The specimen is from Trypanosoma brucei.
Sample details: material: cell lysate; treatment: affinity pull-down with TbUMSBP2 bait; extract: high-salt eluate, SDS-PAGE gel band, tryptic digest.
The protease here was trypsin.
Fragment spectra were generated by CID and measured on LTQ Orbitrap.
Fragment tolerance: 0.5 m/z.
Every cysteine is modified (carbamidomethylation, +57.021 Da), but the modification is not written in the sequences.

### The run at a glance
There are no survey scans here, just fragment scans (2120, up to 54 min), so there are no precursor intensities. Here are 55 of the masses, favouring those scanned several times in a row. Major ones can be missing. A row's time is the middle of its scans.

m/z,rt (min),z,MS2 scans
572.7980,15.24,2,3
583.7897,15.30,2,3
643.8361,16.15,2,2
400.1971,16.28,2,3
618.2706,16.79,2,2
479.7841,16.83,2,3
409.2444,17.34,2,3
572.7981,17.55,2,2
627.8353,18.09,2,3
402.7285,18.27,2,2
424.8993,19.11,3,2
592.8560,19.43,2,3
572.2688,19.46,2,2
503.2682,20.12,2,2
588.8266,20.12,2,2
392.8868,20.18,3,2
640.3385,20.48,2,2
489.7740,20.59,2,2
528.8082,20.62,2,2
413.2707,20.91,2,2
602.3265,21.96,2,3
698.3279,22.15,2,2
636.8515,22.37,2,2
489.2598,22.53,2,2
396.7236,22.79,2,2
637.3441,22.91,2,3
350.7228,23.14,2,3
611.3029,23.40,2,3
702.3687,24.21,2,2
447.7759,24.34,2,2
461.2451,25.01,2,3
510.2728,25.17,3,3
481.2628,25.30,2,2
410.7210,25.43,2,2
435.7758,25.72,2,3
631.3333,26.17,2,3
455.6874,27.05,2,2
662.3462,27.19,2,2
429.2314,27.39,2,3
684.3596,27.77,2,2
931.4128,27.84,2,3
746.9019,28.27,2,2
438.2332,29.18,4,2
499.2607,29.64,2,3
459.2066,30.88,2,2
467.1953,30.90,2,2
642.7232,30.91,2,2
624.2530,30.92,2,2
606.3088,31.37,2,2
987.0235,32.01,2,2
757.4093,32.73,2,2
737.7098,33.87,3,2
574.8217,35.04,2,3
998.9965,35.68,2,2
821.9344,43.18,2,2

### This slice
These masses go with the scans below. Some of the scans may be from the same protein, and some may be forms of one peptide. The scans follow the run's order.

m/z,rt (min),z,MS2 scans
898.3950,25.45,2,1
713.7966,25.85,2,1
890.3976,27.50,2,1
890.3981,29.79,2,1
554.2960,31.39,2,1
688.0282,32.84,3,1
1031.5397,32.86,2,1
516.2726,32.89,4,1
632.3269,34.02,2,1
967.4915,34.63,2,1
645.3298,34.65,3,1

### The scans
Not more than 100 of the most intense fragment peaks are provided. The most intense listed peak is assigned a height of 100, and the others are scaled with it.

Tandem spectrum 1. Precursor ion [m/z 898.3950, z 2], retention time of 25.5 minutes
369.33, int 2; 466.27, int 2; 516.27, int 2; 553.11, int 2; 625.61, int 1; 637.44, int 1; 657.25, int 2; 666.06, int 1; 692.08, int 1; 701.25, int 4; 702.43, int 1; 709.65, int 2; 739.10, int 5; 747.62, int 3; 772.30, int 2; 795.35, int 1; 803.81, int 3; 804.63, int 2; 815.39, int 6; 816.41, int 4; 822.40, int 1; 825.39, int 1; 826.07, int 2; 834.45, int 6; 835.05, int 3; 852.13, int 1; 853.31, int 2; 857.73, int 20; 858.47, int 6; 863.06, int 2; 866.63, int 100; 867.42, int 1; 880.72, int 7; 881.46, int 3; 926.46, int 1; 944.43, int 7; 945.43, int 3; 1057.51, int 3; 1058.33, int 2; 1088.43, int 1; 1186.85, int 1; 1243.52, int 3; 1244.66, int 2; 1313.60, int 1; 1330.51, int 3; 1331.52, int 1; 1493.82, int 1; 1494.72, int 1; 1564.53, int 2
Best candidate: (+42.01)-M(+15.99)IYSGEIENGQM(+15.99)HGR
Match confidence: secure
Protein: MORN repeat-containing protein 1 (Tb06.26G9.330, Q587D3)
Fragment ions: 944.43 (y8), 815.39 (y7), 834.45 (b7-H2O), 701.25 (y6), 816.41 (y7 13C), 1243.52 (y11), 747.62 (y13++), 945.43 (y8 13C), 1057.51 (y9), 1330.51 (y12), 803.81 (y14++), 516.27 (y4), 1058.33 (y9 13C), 466.27 (b3), 1244.66 (y11 13C), 1331.52 (y12 13C), 926.46 (y8-H2O), 702.43 (y6 13C)

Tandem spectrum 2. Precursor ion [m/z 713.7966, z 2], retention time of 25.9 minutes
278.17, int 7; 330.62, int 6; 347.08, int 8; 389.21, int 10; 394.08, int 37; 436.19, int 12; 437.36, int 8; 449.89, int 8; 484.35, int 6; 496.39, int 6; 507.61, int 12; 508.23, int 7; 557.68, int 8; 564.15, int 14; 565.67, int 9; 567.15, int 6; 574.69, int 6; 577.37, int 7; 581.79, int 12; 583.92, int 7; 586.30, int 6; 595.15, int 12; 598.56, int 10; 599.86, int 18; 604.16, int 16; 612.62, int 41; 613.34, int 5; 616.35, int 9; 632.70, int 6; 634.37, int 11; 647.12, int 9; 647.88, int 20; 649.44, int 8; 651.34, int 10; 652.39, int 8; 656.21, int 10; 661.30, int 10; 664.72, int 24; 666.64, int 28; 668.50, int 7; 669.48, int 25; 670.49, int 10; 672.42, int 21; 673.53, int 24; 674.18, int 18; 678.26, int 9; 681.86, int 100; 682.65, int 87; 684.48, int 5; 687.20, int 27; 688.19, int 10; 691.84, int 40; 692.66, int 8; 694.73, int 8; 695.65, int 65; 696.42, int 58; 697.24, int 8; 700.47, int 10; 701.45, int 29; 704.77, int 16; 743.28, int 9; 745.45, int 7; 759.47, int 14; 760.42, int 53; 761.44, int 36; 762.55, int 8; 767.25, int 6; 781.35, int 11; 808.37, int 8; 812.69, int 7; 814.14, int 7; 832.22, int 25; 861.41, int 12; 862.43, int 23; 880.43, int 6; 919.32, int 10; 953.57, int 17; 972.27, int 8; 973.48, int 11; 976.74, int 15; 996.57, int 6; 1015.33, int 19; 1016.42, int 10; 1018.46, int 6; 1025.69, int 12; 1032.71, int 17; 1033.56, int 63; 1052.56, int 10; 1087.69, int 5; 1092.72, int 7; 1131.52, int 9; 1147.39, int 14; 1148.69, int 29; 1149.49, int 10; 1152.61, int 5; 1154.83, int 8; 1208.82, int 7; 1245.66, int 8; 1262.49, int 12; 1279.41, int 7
Best candidate: LSENCDLSNPDY
Match confidence: probable
Protein: MORN repeat-containing protein 1 (Tb06.26G9.330, Q587D3)
Fragment ions: 1033.56 (b9), 394.08 (y3), 832.22 (b7), 1015.33 (b9-H2O), 704.77 (precursor-H2O++), 604.16 (b5), 595.15 (y5), 919.32 (b8), 1016.42 (b9-H2O 13C), 814.14 (b7-H2O), 508.23 (y4), 586.30 (b5-H2O)

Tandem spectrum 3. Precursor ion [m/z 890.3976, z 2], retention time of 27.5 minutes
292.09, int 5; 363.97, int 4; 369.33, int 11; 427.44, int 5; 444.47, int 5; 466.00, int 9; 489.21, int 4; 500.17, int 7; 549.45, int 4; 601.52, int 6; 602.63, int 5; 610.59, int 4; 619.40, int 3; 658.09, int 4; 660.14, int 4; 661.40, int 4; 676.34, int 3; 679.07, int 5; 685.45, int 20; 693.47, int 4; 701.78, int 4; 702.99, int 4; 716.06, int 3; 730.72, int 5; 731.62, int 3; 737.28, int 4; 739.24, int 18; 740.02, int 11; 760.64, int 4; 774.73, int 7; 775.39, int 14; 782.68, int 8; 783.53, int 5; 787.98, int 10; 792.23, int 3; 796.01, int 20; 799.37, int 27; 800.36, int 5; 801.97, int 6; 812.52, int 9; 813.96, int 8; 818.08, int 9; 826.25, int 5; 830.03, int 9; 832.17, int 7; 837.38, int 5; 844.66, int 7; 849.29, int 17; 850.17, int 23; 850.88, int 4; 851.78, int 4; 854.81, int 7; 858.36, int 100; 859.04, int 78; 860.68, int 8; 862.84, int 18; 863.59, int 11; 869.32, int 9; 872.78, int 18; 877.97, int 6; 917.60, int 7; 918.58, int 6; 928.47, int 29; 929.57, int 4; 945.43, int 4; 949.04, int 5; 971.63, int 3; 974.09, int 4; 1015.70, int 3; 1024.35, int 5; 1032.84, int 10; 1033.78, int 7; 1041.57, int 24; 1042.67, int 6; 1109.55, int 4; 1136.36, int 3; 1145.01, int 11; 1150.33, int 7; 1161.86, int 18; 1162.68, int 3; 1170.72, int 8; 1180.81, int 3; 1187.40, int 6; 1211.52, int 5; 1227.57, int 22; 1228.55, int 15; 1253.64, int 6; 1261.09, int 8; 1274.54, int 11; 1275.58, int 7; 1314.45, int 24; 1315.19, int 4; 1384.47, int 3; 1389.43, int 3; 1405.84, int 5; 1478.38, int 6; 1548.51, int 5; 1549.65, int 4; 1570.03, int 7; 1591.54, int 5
Relative to scan 1, the neutral mass is about 15.99 Da lighter. The peaks in common include scan 1's b3. Shifted by that mass: scan 1's y4 to 500.17, y6 to 685.45, y7 to 799.37, y8 to 928.47, y9 to 1041.57.
Best candidate: (+42.01)-M(+15.99)IYSGEIENGQMHGR
Match confidence: secure
Protein: MORN repeat-containing protein 1 (Tb06.26G9.330, Q587D3)
Fragment ions: 928.47 (y8), 799.37 (y7), 1041.57 (y9), 1314.45 (y12), 1227.57 (y11), 685.45 (y6), 796.01 (y14++), 739.24 (b6), 1228.55 (y11 13C), 369.33 (y3), 466.00 (b3), 1170.72 (y10), 500.17 (y4), 1042.67 (y9 13C), 800.36 (y7 13C), 929.57 (y8 13C)

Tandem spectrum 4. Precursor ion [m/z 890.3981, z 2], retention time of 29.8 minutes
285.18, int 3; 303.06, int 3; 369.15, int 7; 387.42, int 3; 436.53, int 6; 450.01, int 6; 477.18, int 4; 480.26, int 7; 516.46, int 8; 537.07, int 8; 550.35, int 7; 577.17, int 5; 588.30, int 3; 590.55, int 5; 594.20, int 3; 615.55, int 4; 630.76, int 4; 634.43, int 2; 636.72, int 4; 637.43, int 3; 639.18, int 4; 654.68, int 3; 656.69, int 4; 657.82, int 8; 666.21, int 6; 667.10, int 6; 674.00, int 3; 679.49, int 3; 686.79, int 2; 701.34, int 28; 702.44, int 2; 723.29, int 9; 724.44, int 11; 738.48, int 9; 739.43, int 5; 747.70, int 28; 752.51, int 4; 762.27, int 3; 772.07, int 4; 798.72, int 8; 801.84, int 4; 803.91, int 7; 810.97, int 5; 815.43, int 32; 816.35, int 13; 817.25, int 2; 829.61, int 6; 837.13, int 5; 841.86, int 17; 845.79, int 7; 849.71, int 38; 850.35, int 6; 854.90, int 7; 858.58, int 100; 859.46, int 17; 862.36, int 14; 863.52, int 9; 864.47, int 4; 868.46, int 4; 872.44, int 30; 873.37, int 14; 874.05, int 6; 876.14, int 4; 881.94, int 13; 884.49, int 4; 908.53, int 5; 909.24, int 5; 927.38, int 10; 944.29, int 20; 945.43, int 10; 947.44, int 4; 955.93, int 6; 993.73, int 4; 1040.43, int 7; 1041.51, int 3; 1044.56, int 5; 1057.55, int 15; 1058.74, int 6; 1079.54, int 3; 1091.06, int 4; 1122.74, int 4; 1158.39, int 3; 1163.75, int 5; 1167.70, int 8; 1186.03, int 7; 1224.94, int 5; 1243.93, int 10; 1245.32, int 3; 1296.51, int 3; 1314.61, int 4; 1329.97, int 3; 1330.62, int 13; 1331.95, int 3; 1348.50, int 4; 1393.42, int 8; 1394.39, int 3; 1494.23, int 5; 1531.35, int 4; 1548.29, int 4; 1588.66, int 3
Compared with scan 1, this peptide measures about 15.99 Da lighter. The peaks in common include that scan's y4, y6, y7, y8, y9, y12 and y13++.
Best candidate: (+42.01)-MIYSGEIENGQM(+15.99)HGR
Match confidence: secure
Protein: MORN repeat-containing protein 1 (Tb06.26G9.330, Q587D3)
Fragment ions: 815.43 (y7), 701.34 (y6), 747.70 (y13++), 944.29 (y8), 1057.55 (y9), 816.35 (y7 13C), 1330.62 (y12), 945.43 (y8 13C), 927.38 (y8-NH3), 723.29 (b6), 738.48 (y13-H2O++), 516.46 (y4), 369.15 (y3), 1058.74 (y9 13C), 947.44 (b8-H2O), 1079.54 (b9), 1588.66 (b14-NH3), 702.44 (y6 13C)

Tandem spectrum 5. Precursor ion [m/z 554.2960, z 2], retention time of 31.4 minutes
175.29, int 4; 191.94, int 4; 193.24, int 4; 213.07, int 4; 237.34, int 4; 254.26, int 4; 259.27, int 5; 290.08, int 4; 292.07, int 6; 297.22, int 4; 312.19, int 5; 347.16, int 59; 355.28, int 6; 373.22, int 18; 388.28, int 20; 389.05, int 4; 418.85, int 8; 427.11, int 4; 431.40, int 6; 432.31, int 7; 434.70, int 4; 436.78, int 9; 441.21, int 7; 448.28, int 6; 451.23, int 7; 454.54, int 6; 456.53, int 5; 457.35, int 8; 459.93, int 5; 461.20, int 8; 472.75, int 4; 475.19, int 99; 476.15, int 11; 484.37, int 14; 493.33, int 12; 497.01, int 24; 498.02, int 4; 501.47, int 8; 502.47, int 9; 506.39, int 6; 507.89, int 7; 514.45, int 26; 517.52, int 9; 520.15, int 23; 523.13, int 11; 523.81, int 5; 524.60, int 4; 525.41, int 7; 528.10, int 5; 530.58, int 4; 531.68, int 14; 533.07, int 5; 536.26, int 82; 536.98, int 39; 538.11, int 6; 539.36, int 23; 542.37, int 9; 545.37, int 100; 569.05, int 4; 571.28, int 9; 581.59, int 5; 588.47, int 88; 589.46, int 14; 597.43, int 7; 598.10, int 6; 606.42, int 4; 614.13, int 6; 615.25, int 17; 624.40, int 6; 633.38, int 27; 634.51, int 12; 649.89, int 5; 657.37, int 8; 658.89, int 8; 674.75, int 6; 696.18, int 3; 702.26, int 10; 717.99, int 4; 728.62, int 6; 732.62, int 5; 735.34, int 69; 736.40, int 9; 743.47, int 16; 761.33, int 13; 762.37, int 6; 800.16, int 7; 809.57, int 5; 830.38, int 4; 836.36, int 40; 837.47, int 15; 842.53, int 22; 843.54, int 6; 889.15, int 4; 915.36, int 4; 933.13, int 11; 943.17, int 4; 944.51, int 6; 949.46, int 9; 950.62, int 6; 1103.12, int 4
Best candidate: GTLTFLQGDR
Match confidence: secure
Protein: MORN repeat-containing protein 1 (Tb06.26G9.330, Q587D3)
Fragment ions: 545.37 (precursor-H2O++), 475.19 (y4), 588.47 (y5), 735.34 (y6), 347.16 (y3), 836.36 (y7), 633.38 (b6), 520.15 (b5), 373.22 (b4), 615.25 (b6-H2O), 743.47 (b7-H2O), 837.47 (y7 13C), 589.46 (y5 13C), 761.33 (b7), 634.51 (b6 13C), 476.15 (y4 13C), 949.46 (y8), 571.28 (y5-NH3), 736.40 (y6 13C), 762.37 (b7 13C), 950.62 (y8 13C), 915.36 (b9-H2O), 290.08 (y2)

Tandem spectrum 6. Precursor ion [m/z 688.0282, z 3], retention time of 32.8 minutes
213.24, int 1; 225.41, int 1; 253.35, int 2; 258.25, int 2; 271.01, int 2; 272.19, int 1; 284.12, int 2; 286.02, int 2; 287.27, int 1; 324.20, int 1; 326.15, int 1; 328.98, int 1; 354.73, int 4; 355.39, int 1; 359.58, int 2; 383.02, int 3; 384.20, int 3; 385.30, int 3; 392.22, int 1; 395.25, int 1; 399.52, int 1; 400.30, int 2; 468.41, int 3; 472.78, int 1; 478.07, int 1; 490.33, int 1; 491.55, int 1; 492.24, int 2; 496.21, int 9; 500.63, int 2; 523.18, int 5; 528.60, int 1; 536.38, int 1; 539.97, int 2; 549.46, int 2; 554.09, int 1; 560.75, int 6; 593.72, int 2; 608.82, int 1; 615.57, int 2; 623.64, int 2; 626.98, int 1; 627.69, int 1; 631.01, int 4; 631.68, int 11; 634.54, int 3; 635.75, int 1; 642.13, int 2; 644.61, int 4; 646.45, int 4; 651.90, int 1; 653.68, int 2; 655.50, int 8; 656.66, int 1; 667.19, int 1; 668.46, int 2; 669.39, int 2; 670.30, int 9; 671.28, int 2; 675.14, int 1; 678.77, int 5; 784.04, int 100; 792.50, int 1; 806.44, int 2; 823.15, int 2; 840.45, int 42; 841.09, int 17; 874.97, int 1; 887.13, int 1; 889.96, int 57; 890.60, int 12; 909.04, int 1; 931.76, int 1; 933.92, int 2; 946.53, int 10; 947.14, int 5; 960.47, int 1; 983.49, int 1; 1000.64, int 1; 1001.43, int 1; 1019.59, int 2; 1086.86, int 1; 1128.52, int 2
Best candidate: GLLVLPDGSSYEGSFAHGKK
Match confidence: probable
Protein: MORN repeat-containing protein 1 (Tb06.26G9.330, Q587D3)
Fragment ions: 784.04 (y15++), 889.96 (y17++), 840.45 (y16++), 631.68 (y18+++), 946.53 (y18++), 670.30 (y6-NH3), 496.21 (b5), 560.75 (y16+++), 468.41 (a5), 671.28 (y6-NH3 13C)

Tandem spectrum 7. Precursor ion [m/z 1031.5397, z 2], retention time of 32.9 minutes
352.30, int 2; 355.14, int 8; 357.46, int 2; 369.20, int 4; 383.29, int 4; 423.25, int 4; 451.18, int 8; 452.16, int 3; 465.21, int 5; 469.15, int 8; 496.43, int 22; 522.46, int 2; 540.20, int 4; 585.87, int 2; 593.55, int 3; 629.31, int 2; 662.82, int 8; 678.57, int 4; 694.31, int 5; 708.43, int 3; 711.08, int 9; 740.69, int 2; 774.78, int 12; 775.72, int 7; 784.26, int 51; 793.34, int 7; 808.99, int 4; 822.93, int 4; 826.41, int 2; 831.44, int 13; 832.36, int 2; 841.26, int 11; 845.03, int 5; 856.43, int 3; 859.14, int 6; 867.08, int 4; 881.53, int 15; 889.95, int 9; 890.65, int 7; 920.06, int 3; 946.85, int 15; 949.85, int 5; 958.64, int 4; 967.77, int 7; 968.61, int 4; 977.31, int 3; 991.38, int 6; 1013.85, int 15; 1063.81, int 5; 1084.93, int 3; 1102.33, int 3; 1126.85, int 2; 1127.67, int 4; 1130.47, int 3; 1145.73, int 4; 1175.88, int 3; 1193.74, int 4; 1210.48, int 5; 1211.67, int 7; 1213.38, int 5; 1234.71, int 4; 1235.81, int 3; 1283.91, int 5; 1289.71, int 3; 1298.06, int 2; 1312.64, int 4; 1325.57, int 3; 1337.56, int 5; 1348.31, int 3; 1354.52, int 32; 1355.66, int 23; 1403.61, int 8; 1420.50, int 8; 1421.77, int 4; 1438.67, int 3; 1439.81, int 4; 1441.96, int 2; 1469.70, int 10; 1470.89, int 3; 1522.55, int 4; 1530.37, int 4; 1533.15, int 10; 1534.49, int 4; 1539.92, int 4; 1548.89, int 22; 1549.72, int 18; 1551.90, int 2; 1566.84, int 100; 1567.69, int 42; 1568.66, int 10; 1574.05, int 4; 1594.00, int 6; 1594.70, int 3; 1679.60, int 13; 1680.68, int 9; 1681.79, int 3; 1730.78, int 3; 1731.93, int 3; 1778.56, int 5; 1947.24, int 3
The same neutral mass as scan 6, at another charge and at about the same time. Recurring here: scan 6's b5, y15++, y17++ and y18++.
Best candidate: GLLVLPDGSSYEGSFAHGKK
Match confidence: secure
Protein: MORN repeat-containing protein 1 (Tb06.26G9.330, Q587D3)
Fragment ions: 1566.84 (y15), 784.26 (y15++), 1567.69 (y15 13C), 1354.52 (y13), 1355.66 (y13 13C), 496.43 (b5), 1548.89 (y15-H2O), 1549.72 (y15-H2O 13C), 946.85 (y18++), 831.44 (y8), 1679.60 (y16), 774.78 (y15-H2O++ or y7), 1469.70 (y14), 889.95 (y17++), 1680.68 (y16 13C), 469.15 (y4), 1210.48 (y11), 1337.56 (y13-NH3), 540.20 (y5), 383.29 (b4), 593.55 (b6), 1730.78 (b17), 1731.93 (b17 13C), 1470.89 (y14 13C), 708.43 (b7), 832.36 (y8 13C)

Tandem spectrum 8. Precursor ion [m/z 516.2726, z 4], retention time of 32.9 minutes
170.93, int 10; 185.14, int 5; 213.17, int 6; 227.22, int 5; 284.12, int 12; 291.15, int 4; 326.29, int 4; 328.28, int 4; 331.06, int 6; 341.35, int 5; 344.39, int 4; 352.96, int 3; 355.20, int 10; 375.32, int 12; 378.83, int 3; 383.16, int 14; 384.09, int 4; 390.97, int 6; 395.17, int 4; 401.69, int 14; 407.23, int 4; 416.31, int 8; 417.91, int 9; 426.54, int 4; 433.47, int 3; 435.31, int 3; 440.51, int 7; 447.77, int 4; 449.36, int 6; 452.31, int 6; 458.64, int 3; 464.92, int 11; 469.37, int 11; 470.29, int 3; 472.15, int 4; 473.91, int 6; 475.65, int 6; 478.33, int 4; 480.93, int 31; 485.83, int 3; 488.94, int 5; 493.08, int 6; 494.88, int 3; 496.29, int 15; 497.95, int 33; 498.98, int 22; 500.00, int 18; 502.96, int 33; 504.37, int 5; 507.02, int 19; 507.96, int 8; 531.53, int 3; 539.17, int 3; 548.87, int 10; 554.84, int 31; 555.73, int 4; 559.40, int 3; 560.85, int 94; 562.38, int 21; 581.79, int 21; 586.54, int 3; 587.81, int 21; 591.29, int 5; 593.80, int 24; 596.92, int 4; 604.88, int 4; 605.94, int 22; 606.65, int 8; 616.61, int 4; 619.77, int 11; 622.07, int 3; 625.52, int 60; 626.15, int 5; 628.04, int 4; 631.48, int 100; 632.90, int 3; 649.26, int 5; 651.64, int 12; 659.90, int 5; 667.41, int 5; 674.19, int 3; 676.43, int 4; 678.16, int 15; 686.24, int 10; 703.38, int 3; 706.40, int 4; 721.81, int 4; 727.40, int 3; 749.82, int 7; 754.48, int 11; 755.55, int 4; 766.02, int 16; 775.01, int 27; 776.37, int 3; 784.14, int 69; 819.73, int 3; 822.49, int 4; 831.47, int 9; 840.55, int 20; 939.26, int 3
Same neutral mass as scan 6, at another charge and at about the same time. Shared peaks include scan 6's b5, y15++, y16++, y16+++ and y18+++.
Best candidate: GLLVLPDGSSYEGSFAHGKK
Match confidence: secure
Protein: MORN repeat-containing protein 1 (Tb06.26G9.330, Q587D3)
Fragment ions: 631.48 (y18+++), 560.85 (y16+++), 784.14 (y15++), 480.93 (y9++), 775.01 (y15-H2O++), 593.80 (y17+++), 605.94 (y11++), 562.38 (y10++), 840.55 (y16++), 678.16 (y13++), 496.29 (b5), 383.16 (b4), 375.32 (y10+++), 284.12 (b3), 469.37 (y4), 355.20 (a4 or b7++), 170.93 (b2), 831.47 (y8), 416.31 (y8++), 384.09 (b4 13C)

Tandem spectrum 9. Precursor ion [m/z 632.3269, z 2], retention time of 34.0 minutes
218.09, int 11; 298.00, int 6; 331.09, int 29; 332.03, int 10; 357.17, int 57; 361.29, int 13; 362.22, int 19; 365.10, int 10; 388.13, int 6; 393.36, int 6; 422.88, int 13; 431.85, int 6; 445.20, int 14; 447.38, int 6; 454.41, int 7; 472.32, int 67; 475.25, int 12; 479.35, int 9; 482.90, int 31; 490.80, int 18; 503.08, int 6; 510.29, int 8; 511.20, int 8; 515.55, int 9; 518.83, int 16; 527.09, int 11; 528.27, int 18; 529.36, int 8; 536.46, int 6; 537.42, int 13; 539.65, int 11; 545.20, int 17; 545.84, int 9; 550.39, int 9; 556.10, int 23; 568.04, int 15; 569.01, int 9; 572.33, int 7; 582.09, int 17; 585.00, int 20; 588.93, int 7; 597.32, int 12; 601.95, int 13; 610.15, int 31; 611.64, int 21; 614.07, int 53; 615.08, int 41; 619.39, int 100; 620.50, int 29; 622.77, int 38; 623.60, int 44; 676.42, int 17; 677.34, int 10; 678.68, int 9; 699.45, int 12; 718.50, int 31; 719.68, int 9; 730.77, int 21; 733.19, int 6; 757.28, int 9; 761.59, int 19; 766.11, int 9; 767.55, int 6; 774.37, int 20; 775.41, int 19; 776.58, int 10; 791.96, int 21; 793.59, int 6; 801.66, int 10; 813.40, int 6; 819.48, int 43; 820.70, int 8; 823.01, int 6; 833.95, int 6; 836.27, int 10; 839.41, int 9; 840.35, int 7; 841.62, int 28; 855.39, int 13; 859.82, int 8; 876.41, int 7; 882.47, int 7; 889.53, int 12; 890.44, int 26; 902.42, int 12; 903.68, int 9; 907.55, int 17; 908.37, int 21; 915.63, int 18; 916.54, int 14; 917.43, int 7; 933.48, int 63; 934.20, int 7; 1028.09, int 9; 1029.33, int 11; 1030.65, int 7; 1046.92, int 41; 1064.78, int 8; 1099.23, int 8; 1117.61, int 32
Best candidate: GCLNTVFDPIK
Match confidence: secure
Protein: Amino acid transporter, putative (Tb11.01.7520, Q381K0)
Fragment ions: 619.39 (y5), 472.32 (y4), 933.48 (y8), 357.17 (y3), 623.60 (precursor-H2O++), 819.48 (y7), 1046.92 (y9), 1117.61 (b10), 718.50 (y6), 620.50 (y5 13C), 331.09 (b3), 890.44 (b8-NH3), 774.37 (b7-H2O), 528.27 (b5-H2O), 907.55 (b8), 445.20 (b4), 218.09 (b2), 719.68 (y6 13C), 454.41 (y4-H2O)

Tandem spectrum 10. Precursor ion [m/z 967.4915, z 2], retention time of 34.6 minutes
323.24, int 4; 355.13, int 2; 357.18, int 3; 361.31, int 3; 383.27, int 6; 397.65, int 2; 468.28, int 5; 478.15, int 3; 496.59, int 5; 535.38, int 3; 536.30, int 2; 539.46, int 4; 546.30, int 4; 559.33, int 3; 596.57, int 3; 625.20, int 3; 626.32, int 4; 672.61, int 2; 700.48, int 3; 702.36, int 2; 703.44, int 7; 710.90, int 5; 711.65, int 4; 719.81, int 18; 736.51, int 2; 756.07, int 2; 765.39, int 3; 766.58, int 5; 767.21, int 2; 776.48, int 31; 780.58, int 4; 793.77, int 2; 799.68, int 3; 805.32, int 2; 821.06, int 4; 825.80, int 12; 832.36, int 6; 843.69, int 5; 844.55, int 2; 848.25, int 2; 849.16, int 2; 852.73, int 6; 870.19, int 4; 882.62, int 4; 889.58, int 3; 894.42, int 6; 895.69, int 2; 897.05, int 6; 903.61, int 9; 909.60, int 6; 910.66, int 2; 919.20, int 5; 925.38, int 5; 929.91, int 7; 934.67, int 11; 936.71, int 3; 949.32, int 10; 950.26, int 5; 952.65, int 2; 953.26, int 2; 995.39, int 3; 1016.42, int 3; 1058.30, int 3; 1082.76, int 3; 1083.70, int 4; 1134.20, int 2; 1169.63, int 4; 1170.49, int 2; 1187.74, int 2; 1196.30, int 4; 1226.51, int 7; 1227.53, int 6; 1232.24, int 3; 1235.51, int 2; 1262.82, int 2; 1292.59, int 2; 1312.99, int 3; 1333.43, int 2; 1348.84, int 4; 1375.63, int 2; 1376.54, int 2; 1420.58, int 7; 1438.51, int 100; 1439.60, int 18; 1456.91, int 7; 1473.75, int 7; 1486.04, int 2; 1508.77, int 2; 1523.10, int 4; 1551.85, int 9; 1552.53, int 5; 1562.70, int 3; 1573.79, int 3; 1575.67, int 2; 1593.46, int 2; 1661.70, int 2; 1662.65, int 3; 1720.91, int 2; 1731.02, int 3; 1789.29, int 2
Compared with scan 8, the neutral mass is about 128.09 Da lighter. Shared peaks include that scan's b4. Shifted by that mass, divided by the ion's charge: scan 8's y8 to 703.44 (y7 here), y15++ to 719.81 (y14++ here), y16++ to 776.48 (y15++ here).
Best candidate: GLLVLPDGSSYEGSFAHGK
Match confidence: secure
Protein: MORN repeat-containing protein 1 (Tb06.26G9.330, Q587D3)
Fragment ions: 1438.51 (y14), 776.48 (y15++), 1439.60 (y14 13C), 719.81 (y14++), 825.80 (y16++), 1551.85 (y15), 1226.51 (y12), 703.44 (y7), 1420.58 (y14-H2O), 383.27 (b4), 1227.53 (y12 13C), 832.36 (y8), 468.28 (a5), 1169.63 (y11), 882.62 (y17++), 323.24 (y3-H2O), 1731.02 (b17), 765.39 (b8), 559.33 (y5), 995.39 (y9), 1375.63 (b14), 1376.54 (b14 13C), 1170.49 (y11 13C)

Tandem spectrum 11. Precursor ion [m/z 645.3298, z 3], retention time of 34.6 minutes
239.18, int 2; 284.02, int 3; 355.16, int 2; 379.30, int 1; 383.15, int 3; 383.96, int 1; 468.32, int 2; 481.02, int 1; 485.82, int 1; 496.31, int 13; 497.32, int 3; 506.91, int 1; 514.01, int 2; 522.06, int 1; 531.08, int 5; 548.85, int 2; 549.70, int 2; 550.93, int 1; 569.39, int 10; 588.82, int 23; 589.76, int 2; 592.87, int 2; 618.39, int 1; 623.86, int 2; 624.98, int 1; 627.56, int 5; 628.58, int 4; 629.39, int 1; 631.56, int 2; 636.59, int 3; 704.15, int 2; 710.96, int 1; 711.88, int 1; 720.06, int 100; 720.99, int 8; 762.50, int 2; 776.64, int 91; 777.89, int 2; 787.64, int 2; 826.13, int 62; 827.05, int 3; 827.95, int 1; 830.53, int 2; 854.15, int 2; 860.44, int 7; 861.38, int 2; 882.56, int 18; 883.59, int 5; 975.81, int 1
Same neutral mass as scan 10, at another charge and at about the same time. Shared peaks include scan 10's b4, y14++, y15++, y16++ and y17++.
Best candidate: GLLVLPDGSSYEGSFAHGK
Match confidence: uncertain
Protein: MORN repeat-containing protein 1 (Tb06.26G9.330, Q587D3), if the peptide is right
Fragment ions: 720.06 (y14++), 776.64 (y15++), 826.13 (y16++), 588.82 (y17+++), 882.56 (y17++), 496.31 (b5), 284.02 (b3), 497.32 (b5 13C), 383.15 (b4), 468.32 (a5)

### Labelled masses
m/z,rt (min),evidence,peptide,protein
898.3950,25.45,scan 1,(+42.01)-M(+15.99)IYSGEIENGQM(+15.99)HGR,Tb06.26G9.330
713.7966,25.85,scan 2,LSENCDLSNPDY,Tb06.26G9.330
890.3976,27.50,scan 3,(+42.01)-M(+15.99)IYSGEIENGQMHGR,Tb06.26G9.330
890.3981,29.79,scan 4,(+42.01)-MIYSGEIENGQM(+15.99)HGR,Tb06.26G9.330
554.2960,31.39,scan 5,GTLTFLQGDR,Tb06.26G9.330
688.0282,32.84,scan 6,GLLVLPDGSSYEGSFAHGKK,Tb06.26G9.330
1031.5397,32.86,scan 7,GLLVLPDGSSYEGSFAHGKK,Tb06.26G9.330
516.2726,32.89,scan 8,GLLVLPDGSSYEGSFAHGKK,Tb06.26G9.330
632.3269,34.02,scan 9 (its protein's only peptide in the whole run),GCLNTVFDPIK,"Amino acid transporter, putative (Q381K0) (rests on one peptide)"
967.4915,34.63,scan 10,GLLVLPDGSSYEGSFAHGK,Tb06.26G9.330
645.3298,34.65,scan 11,GLLVLPDGSSYEGSFAHGK (uncertain),"Tb06.26G9.330, if the peptide is right"

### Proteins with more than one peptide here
- Scans 1, 2, 3, 4, 5, 6, 7, 8 and 10: 5 peptides of MORN repeat-containing protein 1 (Tb06.26G9.330, Q587D3). These scans cover residues 1-15, 228-237, 297-316 and 347-358 of its 358 residues. Scan 11 may belong here too.